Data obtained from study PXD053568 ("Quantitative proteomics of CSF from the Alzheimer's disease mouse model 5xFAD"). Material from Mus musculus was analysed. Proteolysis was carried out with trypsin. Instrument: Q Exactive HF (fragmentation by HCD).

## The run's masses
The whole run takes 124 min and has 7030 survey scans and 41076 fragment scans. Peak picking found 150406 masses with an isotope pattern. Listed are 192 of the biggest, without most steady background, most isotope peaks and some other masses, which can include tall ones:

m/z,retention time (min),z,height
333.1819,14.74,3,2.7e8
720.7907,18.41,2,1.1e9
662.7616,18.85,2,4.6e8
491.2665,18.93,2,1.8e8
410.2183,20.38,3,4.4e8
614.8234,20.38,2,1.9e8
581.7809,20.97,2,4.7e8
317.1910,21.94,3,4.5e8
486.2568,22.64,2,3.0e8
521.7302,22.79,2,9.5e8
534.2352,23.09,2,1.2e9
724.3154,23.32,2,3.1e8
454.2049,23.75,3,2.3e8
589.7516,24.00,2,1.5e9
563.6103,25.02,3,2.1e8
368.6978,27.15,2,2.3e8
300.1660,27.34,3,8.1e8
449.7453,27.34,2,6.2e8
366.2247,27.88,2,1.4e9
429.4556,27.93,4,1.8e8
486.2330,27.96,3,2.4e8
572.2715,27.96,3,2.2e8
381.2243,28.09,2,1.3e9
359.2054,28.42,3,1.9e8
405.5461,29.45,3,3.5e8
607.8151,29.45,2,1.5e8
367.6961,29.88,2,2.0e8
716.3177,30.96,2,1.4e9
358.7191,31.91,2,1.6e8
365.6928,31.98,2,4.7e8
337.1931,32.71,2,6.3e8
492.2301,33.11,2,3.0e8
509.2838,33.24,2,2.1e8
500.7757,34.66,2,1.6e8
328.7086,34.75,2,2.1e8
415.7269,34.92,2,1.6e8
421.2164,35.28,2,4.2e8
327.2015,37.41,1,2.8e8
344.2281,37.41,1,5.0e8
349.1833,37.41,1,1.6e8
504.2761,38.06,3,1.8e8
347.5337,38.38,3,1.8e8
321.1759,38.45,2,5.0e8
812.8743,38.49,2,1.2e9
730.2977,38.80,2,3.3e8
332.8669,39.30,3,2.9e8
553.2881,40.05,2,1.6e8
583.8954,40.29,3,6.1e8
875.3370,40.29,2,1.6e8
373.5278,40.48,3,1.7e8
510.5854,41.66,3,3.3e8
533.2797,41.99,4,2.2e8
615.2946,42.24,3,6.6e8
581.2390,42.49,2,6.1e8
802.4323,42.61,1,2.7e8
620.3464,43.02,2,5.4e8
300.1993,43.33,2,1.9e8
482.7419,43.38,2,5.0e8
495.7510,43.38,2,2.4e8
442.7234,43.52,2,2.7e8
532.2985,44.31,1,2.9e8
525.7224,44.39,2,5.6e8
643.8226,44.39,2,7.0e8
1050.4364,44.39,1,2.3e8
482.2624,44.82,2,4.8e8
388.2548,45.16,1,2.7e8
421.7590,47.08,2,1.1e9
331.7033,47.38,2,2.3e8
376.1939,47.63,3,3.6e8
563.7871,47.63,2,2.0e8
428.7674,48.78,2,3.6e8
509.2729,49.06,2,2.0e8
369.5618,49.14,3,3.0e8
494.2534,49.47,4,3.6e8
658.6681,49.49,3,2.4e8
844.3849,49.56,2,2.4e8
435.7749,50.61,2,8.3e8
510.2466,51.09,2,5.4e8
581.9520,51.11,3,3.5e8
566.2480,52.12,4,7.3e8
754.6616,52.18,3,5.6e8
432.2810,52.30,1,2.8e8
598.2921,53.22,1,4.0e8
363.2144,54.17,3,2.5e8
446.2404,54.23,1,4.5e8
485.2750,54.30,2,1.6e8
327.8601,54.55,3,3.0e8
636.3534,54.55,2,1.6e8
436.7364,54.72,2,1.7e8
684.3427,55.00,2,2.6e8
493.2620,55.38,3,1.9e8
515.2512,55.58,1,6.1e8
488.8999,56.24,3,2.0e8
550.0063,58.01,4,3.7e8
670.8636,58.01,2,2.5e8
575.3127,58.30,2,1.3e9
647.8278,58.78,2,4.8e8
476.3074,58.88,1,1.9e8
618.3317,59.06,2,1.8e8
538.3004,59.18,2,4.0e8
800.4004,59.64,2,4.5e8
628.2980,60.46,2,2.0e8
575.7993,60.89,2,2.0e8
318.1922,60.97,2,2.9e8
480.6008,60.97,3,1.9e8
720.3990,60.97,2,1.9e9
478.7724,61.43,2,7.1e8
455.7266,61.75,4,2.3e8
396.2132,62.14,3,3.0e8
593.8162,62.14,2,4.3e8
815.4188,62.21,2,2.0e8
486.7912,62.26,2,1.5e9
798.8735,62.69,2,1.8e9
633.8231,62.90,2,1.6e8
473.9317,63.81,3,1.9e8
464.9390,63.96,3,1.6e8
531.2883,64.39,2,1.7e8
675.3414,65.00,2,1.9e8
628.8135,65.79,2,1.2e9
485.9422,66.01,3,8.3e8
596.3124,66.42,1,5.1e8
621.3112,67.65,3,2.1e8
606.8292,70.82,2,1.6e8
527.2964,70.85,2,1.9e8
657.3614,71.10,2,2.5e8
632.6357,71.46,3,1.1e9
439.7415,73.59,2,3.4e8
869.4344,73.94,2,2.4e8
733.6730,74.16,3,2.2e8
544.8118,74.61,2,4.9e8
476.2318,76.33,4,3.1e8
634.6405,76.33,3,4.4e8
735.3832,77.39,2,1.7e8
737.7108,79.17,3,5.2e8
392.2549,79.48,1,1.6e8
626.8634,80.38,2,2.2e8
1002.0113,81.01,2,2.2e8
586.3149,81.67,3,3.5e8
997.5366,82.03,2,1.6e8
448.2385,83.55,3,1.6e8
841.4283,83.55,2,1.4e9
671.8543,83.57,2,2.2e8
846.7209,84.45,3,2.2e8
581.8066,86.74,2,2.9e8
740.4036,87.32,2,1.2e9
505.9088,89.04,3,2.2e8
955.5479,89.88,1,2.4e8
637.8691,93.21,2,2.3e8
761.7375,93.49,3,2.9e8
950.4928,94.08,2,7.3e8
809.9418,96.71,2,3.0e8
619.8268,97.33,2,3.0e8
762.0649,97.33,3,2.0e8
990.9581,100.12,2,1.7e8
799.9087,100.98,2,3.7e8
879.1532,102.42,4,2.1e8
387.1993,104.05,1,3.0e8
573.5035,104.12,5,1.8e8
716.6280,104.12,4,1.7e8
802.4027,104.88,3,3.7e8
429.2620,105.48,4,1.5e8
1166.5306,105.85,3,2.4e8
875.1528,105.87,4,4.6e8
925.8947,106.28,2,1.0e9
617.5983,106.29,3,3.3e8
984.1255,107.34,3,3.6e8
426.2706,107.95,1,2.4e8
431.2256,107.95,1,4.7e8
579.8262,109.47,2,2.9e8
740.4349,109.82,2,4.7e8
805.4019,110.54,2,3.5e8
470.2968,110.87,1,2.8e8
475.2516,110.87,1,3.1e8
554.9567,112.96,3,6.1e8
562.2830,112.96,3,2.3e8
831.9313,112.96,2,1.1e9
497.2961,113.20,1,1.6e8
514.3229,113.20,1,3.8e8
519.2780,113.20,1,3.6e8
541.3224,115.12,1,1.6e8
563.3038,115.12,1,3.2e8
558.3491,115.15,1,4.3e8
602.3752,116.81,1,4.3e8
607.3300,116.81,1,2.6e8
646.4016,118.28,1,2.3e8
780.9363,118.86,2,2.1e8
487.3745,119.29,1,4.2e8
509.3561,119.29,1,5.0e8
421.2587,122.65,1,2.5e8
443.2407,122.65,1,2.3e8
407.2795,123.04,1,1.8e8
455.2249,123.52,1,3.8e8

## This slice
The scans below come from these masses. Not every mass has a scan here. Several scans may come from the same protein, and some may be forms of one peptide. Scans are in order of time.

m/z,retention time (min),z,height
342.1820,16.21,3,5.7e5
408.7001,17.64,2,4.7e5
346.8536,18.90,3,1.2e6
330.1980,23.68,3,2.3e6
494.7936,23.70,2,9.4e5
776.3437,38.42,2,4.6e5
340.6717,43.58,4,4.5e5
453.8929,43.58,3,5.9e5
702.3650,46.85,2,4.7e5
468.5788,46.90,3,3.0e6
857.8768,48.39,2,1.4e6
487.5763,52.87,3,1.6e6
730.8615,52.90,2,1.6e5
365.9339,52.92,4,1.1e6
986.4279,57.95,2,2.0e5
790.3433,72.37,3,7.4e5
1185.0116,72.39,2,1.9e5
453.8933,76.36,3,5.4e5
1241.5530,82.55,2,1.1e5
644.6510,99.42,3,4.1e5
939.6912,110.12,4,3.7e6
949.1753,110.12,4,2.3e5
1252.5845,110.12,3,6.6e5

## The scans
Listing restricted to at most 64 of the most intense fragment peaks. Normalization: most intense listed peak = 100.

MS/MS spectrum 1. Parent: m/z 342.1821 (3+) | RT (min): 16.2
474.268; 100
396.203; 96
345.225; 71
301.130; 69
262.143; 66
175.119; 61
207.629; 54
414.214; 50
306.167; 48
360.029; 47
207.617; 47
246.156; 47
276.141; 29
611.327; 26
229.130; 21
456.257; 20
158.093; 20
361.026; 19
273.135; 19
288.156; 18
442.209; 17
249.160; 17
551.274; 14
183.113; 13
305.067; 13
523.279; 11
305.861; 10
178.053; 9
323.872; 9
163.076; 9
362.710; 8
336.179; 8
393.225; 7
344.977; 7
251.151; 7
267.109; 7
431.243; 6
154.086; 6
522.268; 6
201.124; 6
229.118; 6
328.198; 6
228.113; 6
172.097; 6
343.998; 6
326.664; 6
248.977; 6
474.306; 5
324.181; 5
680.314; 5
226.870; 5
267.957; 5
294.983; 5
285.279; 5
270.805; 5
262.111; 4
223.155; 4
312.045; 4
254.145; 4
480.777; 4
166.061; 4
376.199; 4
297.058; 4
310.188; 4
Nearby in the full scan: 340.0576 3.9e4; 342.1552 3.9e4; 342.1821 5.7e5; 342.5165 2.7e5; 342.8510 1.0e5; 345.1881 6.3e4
Peaks accounted for: y1 175.12; y2 246.16; y3 345.23; y4 474.27; y5 611.33; y5 2+ 306.17; y6 2+ 362.71; b2 301.13; b3 414.21; b4 551.27; b4 2+ 276.14; b5 680.31; y1-NH3 158.09; y2-NH3 229.13; y3-NH3 328.20; y4-H2O 456.26; b3-H2O 396.20; a2 273.14; a4 523.28; prec-H2O 3+ 336.18; internal EV-CO 201.12; internal LH-CO 223.16; internal EV 229.12; internal LH 251.15; internal HE 267.11
Rank 1: HYLHEVAR (confidence 99%)
Protein: Albumin (Alb, P07724)

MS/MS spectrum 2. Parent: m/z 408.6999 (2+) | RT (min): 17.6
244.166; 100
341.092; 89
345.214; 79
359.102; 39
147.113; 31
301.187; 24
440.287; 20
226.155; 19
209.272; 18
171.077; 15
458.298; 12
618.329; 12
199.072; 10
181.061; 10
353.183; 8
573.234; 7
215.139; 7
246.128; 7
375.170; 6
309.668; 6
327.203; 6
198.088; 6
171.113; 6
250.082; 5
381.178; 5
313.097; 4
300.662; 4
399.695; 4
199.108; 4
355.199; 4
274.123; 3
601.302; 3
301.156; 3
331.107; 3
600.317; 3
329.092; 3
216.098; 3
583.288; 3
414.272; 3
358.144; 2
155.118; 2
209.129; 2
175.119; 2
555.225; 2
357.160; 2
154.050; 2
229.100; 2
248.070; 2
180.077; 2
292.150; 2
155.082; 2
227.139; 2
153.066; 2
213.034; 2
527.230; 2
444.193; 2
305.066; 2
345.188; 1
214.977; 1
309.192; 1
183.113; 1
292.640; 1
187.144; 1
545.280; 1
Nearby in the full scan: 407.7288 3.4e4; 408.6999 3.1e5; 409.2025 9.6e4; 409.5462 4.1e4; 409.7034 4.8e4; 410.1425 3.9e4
Peaks accounted for: y1 147.11; y2 244.17; y3 345.21; y4 458.30; y5 618.33; y5 2+ 309.67; y6 2+ 353.18; b2 199.07; b3 359.10; b5 573.23; y2-H2O 226.16; y2-NH3 227.14; y3-H2O 327.20; y4-H2O 440.29; y5-H2O 600.32; y5-NH3 601.30; y5-H2O 2+ 300.66; y5-NH3 2+ 301.16; b2-H2O 181.06; b3-H2O 341.09; b5-H2O 555.23; a2 171.08; a3 331.11; prec-H2O 2+ 399.70; internal TP-CO 171.11; internal LT-CO 187.14; internal TP 199.11; internal LT 215.14; internal C(+57.02)L-CO 246.13; internal SC(+57.02) 248.07; internal C(+57.02)L 274.12; internal C(+57.02)LT-H2O 357.16; internal C(+57.02)LT 375.17
Rank 1: E(-18.01)SC(+57.02)LTPK (confidence 65%); ES(-18.01)C(+57.02)LTPK (confidence 20%)
The peaks do not settle the modification site.
Protein: Albumin (Alb, P07724)

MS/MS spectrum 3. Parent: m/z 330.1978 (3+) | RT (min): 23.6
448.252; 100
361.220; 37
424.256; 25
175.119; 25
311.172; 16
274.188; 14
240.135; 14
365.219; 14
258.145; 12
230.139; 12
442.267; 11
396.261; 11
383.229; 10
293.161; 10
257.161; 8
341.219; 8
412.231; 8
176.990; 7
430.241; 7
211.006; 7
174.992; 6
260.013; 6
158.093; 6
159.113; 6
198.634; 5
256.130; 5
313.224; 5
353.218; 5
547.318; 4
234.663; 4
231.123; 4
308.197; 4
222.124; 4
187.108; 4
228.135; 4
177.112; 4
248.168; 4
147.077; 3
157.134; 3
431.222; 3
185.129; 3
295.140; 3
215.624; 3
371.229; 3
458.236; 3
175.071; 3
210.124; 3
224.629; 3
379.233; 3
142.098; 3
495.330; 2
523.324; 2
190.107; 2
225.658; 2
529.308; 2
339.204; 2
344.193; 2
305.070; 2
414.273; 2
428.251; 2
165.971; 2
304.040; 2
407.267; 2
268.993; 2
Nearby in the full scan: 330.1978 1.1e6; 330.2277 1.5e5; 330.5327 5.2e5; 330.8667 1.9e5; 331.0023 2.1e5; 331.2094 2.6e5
Peaks accounted for: y1 175.12; y2 274.19; y3 361.22; y4 448.25; y4 2+ 224.63; y5 547.32; b2 258.15; b4 442.27; y1-NH3 158.09; y2-NH3 257.16; y3-NH3 344.19; y4-H2O 430.24; y4-NH3 431.22; y4-H2O 2+ 215.62; y5-H2O 529.31; b2-H2O 240.14; b3-H2O 311.17; b4-H2O 424.26; b5-H2O 523.32; a4 414.27; internal SS-CO 147.08; internal AL-CO 157.13; internal VS-CO 159.11; internal SS 175.07; internal AL 185.13; internal VS 187.11; internal KAL 313.22; internal ALVS 371.23
Rank 1: EKALVSSVR (confidence 99%)
Protein: Albumin (Alb, P07724)

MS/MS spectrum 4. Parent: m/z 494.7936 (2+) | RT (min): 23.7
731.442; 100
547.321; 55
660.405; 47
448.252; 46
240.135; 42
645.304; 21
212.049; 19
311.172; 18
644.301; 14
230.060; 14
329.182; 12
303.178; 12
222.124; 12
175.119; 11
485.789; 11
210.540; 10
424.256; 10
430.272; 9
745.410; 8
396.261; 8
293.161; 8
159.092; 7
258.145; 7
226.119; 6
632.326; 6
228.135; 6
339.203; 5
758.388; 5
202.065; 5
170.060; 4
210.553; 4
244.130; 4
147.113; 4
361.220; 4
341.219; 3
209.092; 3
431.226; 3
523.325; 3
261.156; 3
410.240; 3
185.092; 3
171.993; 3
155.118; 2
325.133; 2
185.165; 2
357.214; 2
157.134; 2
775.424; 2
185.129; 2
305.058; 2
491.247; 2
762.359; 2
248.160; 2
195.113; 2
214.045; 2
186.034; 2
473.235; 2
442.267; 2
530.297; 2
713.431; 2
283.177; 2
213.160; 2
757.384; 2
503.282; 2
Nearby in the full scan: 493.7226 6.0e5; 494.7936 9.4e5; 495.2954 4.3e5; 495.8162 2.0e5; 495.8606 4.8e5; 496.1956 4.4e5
Same neutral mass as scan 3, in a different charge state and at about the same time. Shared peaks include that scan's b2, b4, y1, y3, y4 and y5.
Peaks accounted for: y1 175.12; y3 361.22; y4 448.25; y5 547.32; y6 660.41; y7 731.44; y8 2+ 430.27; b2 258.15; b3 329.18; b4 442.27; y4-NH3 431.23; y5-NH3 530.30; y7-H2O 713.43; b2-H2O 240.14; b3-H2O 311.17; b4-H2O 424.26; b5-H2O 523.33; prec-H2O 2+ 485.79; internal AL-CO 157.13; internal AL 185.13; internal LV-CO 185.17; internal LV 213.16
Rank 1: EKALVSSVR (confidence 99%)
Protein: Albumin (Alb, P07724)

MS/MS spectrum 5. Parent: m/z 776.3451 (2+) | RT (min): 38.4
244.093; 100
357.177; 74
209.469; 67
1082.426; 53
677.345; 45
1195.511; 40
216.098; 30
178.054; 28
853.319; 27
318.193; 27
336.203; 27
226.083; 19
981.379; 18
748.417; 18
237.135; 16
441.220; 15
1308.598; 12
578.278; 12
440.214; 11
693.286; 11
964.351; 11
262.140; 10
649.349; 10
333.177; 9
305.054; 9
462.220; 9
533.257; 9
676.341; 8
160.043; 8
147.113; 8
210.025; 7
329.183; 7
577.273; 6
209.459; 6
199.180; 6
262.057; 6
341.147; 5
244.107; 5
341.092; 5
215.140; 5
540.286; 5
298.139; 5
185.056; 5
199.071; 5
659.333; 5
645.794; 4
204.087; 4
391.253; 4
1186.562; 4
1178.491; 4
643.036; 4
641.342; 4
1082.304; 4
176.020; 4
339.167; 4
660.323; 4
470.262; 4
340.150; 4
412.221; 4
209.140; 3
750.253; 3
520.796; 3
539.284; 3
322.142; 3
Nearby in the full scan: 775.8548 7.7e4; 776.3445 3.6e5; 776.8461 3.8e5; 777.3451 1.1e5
Peaks accounted for: y1 147.11; y2 262.14; y3 333.18; y4 462.22; y5 533.26; y6 693.29; y7 853.32; y8 981.38; y9 1082.43; y10 1195.51; y11 1308.60; b2 244.09; b3 357.18; b4 470.26; y8-NH3 964.35; y10-NH3 1178.49; y11-H2O 2+ 645.79; b2-H2O 226.08; b3-H2O 339.17; b3-NH3 340.15; a2 216.10; a3 329.18; internal LT 215.14
Rank 1: NEILTQC(+57.02)C(+57.02)AEADK (confidence 99%)
Protein: Albumin (Alb, P07724)

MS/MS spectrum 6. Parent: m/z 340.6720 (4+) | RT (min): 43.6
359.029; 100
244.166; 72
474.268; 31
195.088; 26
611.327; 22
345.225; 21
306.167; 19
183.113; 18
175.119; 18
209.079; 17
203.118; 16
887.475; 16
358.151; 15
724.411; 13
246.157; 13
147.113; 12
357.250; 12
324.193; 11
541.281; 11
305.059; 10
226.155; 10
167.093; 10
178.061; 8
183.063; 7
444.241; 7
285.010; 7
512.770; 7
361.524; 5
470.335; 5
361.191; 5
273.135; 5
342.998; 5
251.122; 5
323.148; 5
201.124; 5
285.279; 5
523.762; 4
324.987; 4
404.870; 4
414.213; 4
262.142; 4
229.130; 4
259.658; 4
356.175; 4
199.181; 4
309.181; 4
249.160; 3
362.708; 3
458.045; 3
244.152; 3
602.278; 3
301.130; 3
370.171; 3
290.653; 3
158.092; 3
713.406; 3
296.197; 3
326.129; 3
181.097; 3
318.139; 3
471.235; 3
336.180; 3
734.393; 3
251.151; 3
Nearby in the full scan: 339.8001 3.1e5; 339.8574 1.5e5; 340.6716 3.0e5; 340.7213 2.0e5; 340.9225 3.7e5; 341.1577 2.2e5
Compared with scan 1, this peptide measures about 335.13 Da heavier. The peaks in common include that scan's y1, y2, y3, y4, y5, y5 2+ and y6 2+.
Peaks accounted for: y1 175.12; y2 246.16; y3 345.23; y4 474.27; y5 611.33; y5 2+ 306.17; y6 724.41; y6 2+ 362.71; y7 887.48; y7 2+ 444.24; y8 2+ 512.77; y9 2+ 541.28; y9 3+ 361.19; y10 3+ 404.87; y1-NH3 158.09; y2-NH3 229.13; a2 251.12; internal MGH 326.13; internal GHY 358.15; internal HYL 414.21; internal GHYL 471.24; y9 3+ M+1 361.52
Rank 1: FMGHYLHEVAR (confidence 99%)
Protein: Albumin (Alb, P07724)

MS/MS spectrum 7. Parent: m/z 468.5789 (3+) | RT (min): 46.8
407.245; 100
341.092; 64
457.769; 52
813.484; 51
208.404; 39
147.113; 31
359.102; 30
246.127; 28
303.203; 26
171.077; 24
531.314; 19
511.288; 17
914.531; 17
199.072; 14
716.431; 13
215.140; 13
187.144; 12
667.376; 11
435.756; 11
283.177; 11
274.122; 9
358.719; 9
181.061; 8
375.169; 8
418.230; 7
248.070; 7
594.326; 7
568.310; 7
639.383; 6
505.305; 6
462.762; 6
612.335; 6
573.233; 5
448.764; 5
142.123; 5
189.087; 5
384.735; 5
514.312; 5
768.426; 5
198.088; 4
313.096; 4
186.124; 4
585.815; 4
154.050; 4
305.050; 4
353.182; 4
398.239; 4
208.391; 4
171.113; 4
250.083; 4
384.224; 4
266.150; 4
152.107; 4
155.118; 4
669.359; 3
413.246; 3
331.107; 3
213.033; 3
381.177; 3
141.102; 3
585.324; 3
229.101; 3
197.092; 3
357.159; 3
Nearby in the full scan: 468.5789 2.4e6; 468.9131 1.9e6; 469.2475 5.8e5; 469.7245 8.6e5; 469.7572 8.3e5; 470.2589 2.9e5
Peaks accounted for: y1 147.11; y3 303.20; y3 2+ 152.11; y4 418.23; y5 531.31; y6 716.43; y6 2+ 358.72; y7 813.48; y7 2+ 407.25; y8 914.53; y8 2+ 457.77; y9 2+ 514.31; y10 2+ 594.33; y7-H2O 2+ 398.24; y8-H2O 2+ 448.76; y9-H2O 2+ 505.31; y10-H2O 2+ 585.32; y10-NH3 2+ 585.82; b2-H2O 199.07; b3-H2O 359.10; b5-H2O 573.23; a2 189.09; internal LT-CO 187.14; internal LT 215.14; internal C(+57.02)L-CO 246.13; internal SC(+57.02) 248.07; internal C(+57.02)L 274.12; internal PK(+57.02) 283.18; internal C(+57.02)LT-H2O 357.16; internal C(+57.02)LT 375.17; internal TPK(+57.02) 384.22; internal PK(+57.02)LD 511.29; internal PK(+57.02)LDG 568.31; internal PK(+57.02)LDGV 667.38
Rank 1: ESC(+57.02)LTPK(+57.02)LDGVK (confidence 90%)
Protein: Albumin (Alb, P07724)

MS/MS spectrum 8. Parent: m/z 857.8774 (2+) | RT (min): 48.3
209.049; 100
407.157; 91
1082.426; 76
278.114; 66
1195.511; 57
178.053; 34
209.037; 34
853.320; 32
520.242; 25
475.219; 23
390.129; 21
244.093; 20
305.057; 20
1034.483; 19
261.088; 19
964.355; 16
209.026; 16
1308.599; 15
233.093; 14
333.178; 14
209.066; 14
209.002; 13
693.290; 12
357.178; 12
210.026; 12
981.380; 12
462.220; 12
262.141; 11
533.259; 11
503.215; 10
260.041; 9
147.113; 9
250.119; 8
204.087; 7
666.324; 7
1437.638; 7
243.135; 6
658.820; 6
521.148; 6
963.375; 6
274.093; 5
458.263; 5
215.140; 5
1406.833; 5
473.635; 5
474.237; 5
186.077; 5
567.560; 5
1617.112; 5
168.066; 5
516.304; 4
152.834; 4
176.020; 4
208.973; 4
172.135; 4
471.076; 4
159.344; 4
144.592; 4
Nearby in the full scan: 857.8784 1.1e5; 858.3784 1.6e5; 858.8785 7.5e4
Against scan 5, the neutral mass is about 163.06 Da heavier. The peaks in common include scan 5's y4, y5, y6, y7, y8, y9, y10 and y11. Moved by the same mass: scan 5's b2 to 407.16 (b3 here), b3 to 520.24 (b4 here).
Peaks accounted for: y1 147.11; y2 262.14; y3 333.18; y4 462.22; y5 533.26; y6 693.29; y7 853.32; y8 981.38; y9 1082.43; y10 1195.51; y11 1308.60; y12 1437.64; b2 278.11; b3 407.16; b4 520.24; y8-H2O 963.38; y8-NH3 964.36; b2-NH3 261.09; b3-NH3 390.13; b4-NH3 503.22; a2 250.12; internal LT 215.14; internal EI 243.14; internal NE 244.09; internal NEI 357.18; internal C(+57.02)C(+57.02)AE 521.15
Rank 1: YNEILTQC(+57.02)C(+57.02)AEADK (confidence 99%)
Protein: Albumin (Alb, P07724)

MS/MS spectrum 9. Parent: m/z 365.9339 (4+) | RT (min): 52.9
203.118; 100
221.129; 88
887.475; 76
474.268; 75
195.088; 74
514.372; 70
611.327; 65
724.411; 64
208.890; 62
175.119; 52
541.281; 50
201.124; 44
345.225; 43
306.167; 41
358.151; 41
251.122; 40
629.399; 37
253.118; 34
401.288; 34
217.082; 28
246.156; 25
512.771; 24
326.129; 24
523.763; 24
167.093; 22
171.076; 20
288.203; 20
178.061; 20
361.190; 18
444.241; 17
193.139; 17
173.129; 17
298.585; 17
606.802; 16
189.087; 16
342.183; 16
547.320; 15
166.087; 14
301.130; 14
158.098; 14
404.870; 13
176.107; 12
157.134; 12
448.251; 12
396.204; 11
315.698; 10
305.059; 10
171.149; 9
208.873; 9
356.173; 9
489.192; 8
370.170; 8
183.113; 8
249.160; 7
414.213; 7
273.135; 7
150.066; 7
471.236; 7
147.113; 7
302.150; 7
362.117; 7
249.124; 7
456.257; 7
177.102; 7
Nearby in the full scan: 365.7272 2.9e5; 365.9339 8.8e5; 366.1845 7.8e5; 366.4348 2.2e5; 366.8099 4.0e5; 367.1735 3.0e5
Against scan 6, the neutral mass is about 101.05 Da heavier. Shared peaks include scan 6's y5 2+, y6, y7, y7 2+, y8 2+, y9 2+, y9 3+ and y10 3+.
Peaks accounted for: y1 175.12; y2 246.16; y3 345.23; y4 474.27; y5 611.33; y5 2+ 306.17; y6 724.41; y7 887.48; y7 2+ 444.24; y8 2+ 512.77; y8 3+ 342.18; y9 2+ 541.28; y9 3+ 361.19; y10 2+ 606.80; y10 3+ 404.87; b2 249.12; y4-H2O 456.26; a2 221.13; internal GH-CO 167.09; internal GH 195.09; internal HY-CO 273.14; internal HY 301.13; internal MGH 326.13; internal GHY 358.15; internal HYL 414.21; internal GHYL 471.24; internal MGHY 489.19
Rank 1: TFMGHYLHEVAR (confidence 99%)
Protein: Albumin (Alb, P07724)

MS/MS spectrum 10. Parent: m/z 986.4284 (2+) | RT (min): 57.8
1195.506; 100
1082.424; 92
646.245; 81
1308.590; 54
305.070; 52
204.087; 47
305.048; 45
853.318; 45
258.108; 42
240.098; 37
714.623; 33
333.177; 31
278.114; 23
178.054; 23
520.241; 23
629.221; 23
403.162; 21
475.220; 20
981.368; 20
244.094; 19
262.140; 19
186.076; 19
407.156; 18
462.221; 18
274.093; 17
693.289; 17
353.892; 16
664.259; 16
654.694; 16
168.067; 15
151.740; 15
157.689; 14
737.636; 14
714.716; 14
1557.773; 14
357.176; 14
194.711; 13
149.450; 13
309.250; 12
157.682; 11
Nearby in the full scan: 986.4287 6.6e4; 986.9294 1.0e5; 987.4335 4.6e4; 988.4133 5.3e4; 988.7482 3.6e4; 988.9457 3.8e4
Relative to scan 8, this peptide measures about 257.10 Da heavier. The peaks in common include that scan's y3, y4, y6, y7, y8, y9, y10 and y11. Moved by the same mass: that scan's b3 to 664.26 (b5 here).
Peaks accounted for: y2 262.14; y3 333.18; y4 462.22; y6 693.29; y7 853.32; y8 981.37; y9 1082.42; y10 1195.51; y11 1308.59; b2 258.11; b5 664.26; b2-H2O 240.10; b3-H2O 403.16; b5-H2O 646.25; internal NE 244.09; internal YN 278.11; internal NEI 357.18; internal YNE 407.16; internal YNEI 520.24
Rank 1: EQYNEILTQC(+57.02)C(+57.02)AEADK (confidence 99%)
Protein: Albumin (Alb, P07724)

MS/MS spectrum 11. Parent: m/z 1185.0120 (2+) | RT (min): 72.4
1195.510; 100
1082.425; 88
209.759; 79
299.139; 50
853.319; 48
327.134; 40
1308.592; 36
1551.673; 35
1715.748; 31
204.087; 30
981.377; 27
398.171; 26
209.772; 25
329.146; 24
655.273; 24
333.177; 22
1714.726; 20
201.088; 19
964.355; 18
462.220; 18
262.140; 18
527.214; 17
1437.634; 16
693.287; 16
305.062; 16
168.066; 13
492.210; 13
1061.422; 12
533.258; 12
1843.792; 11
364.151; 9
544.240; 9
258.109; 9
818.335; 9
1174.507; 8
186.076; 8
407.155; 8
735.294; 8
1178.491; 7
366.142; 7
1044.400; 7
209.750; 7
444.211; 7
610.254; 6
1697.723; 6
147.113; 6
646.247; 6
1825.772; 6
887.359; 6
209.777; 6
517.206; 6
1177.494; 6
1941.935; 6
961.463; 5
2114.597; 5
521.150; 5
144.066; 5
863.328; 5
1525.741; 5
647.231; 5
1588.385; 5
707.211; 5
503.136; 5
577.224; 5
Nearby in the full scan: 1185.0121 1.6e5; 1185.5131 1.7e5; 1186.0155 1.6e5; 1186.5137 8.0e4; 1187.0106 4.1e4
Compared with scan 10, the neutral mass is about 397.17 Da heavier. Shared peaks include scan 10's y3, y4, y6, y7, y8, y9, y10 and y11. Shifted by that mass: scan 10's b2 to 655.27 (b5 here), b5 to 1061.42 (b8 here).
Peaks accounted for: y1 147.11; y2 262.14; y3 333.18; y4 462.22; y5 533.26; y6 693.29; y7 853.32; y8 981.38; y9 1082.43; y10 1195.51; y11 1308.59; y12 1437.63; y13 1551.67; b2 327.13; b3 398.17; b4 527.21; b5 655.27; b6 818.34; b8 1061.42; b9 1174.51; y4-H2O 444.21; y8-NH3 964.36; y10-H2O 1177.49; y10-NH3 1178.49; y14-NH3 1697.72; y15-NH3 1825.77; b8-NH3 1044.40; a2 299.14; internal AE 201.09; internal EQ 258.11; internal AEQ 329.15; internal YAE 364.15; internal YNE 407.16; internal YAEQ 492.21; internal C(+57.02)C(+57.02)AE 521.15
Rank 1: YYAEQYNEILTQC(+57.02)C(+57.02)AEADK (confidence 99%)
Protein: Albumin (Alb, P07724)

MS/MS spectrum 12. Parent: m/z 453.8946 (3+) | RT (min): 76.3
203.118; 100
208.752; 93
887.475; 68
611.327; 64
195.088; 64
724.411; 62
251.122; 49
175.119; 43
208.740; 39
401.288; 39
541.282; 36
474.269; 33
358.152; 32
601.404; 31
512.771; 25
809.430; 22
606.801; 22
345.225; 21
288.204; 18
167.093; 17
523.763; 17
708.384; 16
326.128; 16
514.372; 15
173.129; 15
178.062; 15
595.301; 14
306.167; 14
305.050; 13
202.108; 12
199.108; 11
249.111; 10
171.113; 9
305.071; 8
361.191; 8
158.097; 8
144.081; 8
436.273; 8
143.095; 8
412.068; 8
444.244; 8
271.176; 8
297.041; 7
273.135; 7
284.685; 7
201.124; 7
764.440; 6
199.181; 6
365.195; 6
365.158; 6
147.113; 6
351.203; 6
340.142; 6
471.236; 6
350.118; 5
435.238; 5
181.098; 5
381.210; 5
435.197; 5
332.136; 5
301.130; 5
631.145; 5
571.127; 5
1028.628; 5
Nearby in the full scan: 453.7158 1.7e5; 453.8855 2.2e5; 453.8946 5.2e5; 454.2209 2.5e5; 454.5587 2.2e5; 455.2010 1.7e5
Same neutral mass as scan 6, in a different charge state, but 33 min later. The peaks in common include that scan's y5, y5 2+, y6, y7, y7 2+, y8 2+, y9 2+ and y9 3+.
Peaks accounted for: y1 175.12; y3 345.23; y4 474.27; y5 611.33; y5 2+ 306.17; y6 724.41; y7 887.48; y7 2+ 444.24; y8 2+ 512.77; y9 2+ 541.28; y9 3+ 361.19; y10 2+ 606.80; y7-H2O 2+ 435.24; a2 251.12; internal MGH 326.13; internal GHY 358.15; internal GHYL 471.24
Rank 1: FMGHYLHEVAR (confidence 99%)
Protein: Albumin (Alb, P07724)

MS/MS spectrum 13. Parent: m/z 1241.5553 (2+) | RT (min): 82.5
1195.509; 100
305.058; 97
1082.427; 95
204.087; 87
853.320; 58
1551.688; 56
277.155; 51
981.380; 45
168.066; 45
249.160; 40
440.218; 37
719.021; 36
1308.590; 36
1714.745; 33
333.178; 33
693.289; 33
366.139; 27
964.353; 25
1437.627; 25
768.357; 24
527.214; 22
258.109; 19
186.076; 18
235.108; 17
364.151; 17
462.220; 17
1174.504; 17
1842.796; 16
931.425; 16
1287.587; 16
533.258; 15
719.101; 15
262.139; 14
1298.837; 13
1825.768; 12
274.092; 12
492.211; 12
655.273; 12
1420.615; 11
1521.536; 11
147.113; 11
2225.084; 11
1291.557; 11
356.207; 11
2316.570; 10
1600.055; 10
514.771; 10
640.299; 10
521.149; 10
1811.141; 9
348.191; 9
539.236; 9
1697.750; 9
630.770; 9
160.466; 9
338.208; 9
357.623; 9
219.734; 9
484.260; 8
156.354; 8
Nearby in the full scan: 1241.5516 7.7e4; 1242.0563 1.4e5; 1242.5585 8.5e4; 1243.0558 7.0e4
Compared with scan 11, this peptide measures about 113.09 Da heavier. Shared peaks include scan 11's y6, y7, y8, y9, y10, y11, y12 and y13. Shifted by that mass: scan 11's b2 to 440.22 (b3 here), b4 to 640.30 (b5 here), b5 to 768.36 (b6 here), b6 to 931.43 (b7 here), b8 to 1174.50 (b9 here).
Peaks accounted for: y1 147.11; y2 262.14; y3 333.18; y4 462.22; y5 533.26; y6 693.29; y7 853.32; y8 981.38; y9 1082.43; y10 1195.51; y11 1308.59; y12 1437.63; y13 1551.69; y14 1714.75; y15 1842.80; b2 277.16; b3 440.22; b5 640.30; b6 768.36; b7 931.43; b9 1174.50; b10 1287.59; y8-NH3 964.35; y11-NH3 1291.56; y12-NH3 1420.62; y15-NH3 1825.77; a2 249.16; internal YA 235.11; internal EQ 258.11; internal YAE 364.15; internal YAEQ 492.21; internal C(+57.02)C(+57.02)AE 521.15; internal YYAE 527.21
Rank 1: LYYAEQYNEILTQC(+57.02)C(+57.02)AEADK (confidence 99%)
Protein: Albumin (Alb, P07724)

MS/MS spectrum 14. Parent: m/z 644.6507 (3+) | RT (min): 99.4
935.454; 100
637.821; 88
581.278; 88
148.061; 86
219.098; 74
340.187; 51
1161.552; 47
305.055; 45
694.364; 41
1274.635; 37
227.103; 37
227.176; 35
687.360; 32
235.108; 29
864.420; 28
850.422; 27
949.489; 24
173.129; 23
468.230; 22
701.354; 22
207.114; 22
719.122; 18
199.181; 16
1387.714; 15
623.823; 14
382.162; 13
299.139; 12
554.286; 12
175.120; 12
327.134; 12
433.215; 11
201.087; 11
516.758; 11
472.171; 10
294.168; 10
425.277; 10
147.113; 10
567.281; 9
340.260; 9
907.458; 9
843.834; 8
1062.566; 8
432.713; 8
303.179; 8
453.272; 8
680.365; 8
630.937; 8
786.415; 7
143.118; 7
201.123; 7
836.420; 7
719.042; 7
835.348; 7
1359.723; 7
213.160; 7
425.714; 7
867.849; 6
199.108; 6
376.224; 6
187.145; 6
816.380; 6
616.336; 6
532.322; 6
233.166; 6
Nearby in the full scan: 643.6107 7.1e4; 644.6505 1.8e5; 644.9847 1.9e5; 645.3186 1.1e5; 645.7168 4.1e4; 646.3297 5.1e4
Peaks accounted for: y1 148.06; y2 219.10; y3 382.16; b2 294.17; b4 554.29; b5 701.35; b6 864.42; b6 2+ 432.71; b7 935.45; b7 2+ 468.23; b8 2+ 516.76; b9 1161.55; b9 2+ 581.28; b10 1274.64; b10 2+ 637.82; b11 1387.71; b11 2+ 694.36; y2-H2O 201.09; a6 836.42; a7 907.46; a11 1359.72; internal PE-CO 199.11; internal LL-CO 199.18; internal YA-CO 207.11; internal PE 227.10; internal LL 227.18; internal YA 235.11; internal YY-CO 299.14; internal YY 327.13; internal PEL 340.19; internal PELL 453.27; internal PELLY 616.34
Rank 1: RHPYFYAPELLYYAE (confidence 99%)
Protein: Albumin (Alb, P07724)

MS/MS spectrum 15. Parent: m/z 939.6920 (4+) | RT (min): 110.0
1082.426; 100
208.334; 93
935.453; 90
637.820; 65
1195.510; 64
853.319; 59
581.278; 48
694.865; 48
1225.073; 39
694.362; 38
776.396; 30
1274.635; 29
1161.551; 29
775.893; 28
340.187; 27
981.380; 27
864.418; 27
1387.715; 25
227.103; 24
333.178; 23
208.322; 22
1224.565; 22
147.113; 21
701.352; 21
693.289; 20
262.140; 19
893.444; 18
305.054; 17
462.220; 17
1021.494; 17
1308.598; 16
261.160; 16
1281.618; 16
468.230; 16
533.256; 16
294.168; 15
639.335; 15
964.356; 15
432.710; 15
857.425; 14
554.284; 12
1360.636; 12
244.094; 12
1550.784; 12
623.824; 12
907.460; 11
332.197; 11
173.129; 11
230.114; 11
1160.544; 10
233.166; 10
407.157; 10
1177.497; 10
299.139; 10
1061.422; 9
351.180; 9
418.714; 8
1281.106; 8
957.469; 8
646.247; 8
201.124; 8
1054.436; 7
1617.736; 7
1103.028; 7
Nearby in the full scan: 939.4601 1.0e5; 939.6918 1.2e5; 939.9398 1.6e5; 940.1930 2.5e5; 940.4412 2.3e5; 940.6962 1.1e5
Relative to scan 13, the neutral mass is about 1273.64 Da heavier. The peaks in common include that scan's y4, y5, y6, y7, y8, y9, y10 and y11. Moved by the same mass: that scan's b2 to 1550.78 (b12 here).
Peaks accounted for: y1 147.11; y2 262.14; y3 333.18; y4 462.22; y5 533.26; y6 693.29; y7 853.32; y8 981.38; y9 1082.43; y10 1195.51; y11 1308.60; b2 294.17; b4 554.28; b5 701.35; b5 2+ 351.18; b6 864.42; b6 2+ 432.71; b7 935.45; b7 2+ 468.23; b9 1161.55; b9 2+ 581.28; b10 1274.64; b10 2+ 637.82; b11 1387.72; b11 2+ 694.36; b12 1550.78; b12 2+ 775.89; b13 2+ 857.43; b15 2+ 957.47; b16 2+ 1021.49; b17 2+ 1103.03; b19 2+ 1224.57; b20 2+ 1281.11; y8-NH3 964.36; y10-H2O 1177.50; a7 907.46; internal PE 227.10; internal TQ 230.11; internal NE 244.09; internal PEL 340.19; internal YNE 407.16; b11 2+ M+1 694.87; b12 2+ M+1 776.40; b19 2+ M+1 1225.07; b20 2+ M+1 1281.62
Rank 1: RHPYFYAPELLYYAEQYNEILTQC(+57.02)C(+57.02)AEADK (confidence 90%)
Protein: Albumin (Alb, P07724)

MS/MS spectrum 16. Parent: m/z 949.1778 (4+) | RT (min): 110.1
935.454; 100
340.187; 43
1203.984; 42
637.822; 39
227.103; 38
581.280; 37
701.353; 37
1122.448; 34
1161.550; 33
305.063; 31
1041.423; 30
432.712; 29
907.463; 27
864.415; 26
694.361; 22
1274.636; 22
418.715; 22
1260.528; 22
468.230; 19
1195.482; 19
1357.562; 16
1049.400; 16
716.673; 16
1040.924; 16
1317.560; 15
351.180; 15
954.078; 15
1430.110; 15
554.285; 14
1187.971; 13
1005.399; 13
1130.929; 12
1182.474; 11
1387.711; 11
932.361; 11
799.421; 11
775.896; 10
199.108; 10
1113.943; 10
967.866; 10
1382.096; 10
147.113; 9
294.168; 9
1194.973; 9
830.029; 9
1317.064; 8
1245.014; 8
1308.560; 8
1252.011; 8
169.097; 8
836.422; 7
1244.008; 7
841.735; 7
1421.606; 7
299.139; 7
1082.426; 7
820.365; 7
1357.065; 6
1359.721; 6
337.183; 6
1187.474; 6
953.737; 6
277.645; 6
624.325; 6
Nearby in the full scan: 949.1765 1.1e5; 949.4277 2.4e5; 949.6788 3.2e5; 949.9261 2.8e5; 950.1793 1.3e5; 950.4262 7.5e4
Peaks accounted for: y1 147.11; y9 1082.43; y16 2+ 1005.40; y17 2+ 1040.92; y18 2+ 1122.45; y19 2+ 1203.98; y20 2+ 1260.53; y21 2+ 1317.06; y23 2+ 1430.11; b2 294.17; b4 554.29; b4 2+ 277.65; b5 701.35; b5 2+ 351.18; b6 864.42; b6 2+ 432.71; b7 935.45; b7 2+ 468.23; b9 1161.55; b9 2+ 581.28; b10 1274.64; b10 2+ 637.82; b11 1387.71; b11 2+ 694.36; b12 2+ 775.90; y18-NH3 2+ 1113.94; y19-H2O 2+ 1194.97; y19-NH3 2+ 1195.48; y20-NH3 2+ 1252.01; y21-NH3 2+ 1308.56; y23-NH3 2+ 1421.61; a6 836.42; a7 907.46; a11 1359.72; internal AP 169.10; internal PE-CO 199.11; internal PE 227.10; internal PEL 340.19; y17 2+ M+1 1041.42; y21 2+ M+1 1317.56
Rank 1: RHPYFYAPELLYYAEQYNEILTQC(+57.02)C(+57.02)AEADK and a potassium ion in place of a proton (+37.956 Da), position not fixed by the fragments (confidence 40%)
Protein: Albumin (Alb, P07724), if the peptide is right

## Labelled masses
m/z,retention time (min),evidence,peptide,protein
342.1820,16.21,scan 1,HYLHEVAR,Alb
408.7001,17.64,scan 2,E(-18.01)SC(+57.02)LTPK (site uncertain),Alb
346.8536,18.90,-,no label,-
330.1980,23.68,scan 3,EKALVSSVR,Alb
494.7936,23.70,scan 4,EKALVSSVR,Alb
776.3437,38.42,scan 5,NEILTQC(+57.02)C(+57.02)AEADK,Alb
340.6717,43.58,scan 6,FMGHYLHEVAR,Alb
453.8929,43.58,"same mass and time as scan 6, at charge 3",FMGHYLHEVAR,Alb
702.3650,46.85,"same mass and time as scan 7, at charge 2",ESC(+57.02)LTPK(+57.02)LDGVK,Alb
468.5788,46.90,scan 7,ESC(+57.02)LTPK(+57.02)LDGVK,Alb
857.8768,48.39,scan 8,YNEILTQC(+57.02)C(+57.02)AEADK,Alb
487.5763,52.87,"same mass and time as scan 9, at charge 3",TFMGHYLHEVAR,Alb
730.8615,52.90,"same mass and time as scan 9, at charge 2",TFMGHYLHEVAR,Alb
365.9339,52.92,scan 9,TFMGHYLHEVAR,Alb
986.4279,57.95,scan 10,EQYNEILTQC(+57.02)C(+57.02)AEADK,Alb
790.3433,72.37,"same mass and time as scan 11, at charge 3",YYAEQYNEILTQC(+57.02)C(+57.02)AEADK,Alb
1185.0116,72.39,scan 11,YYAEQYNEILTQC(+57.02)C(+57.02)AEADK,Alb
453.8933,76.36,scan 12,FMGHYLHEVAR,Alb
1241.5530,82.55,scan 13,LYYAEQYNEILTQC(+57.02)C(+57.02)AEADK,Alb
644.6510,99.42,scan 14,RHPYFYAPELLYYAE,Alb
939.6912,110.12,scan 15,RHPYFYAPELLYYAEQYNEILTQC(+57.02)C(+57.02)AEADK,Alb
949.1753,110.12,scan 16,"RHPYFYAPELLYYAEQYNEILTQC(+57.02)C(+57.02)AEADK plus a potassium ion in place of a proton (+37.956 Da), site not determined (only a guess)","Alb, if the peptide is right"
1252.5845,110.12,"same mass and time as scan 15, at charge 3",RHPYFYAPELLYYAEQYNEILTQC(+57.02)C(+57.02)AEADK,Alb

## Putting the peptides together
- Scans 1, 2, 3, 4, 5, 6, 7, 8, 9, 10, 11, 12, 13, 14 and 15: 13 peptides of Albumin (Alb, P07724). These scans cover residues 157-219 of its 608 residues. Scan 16 may belong here too.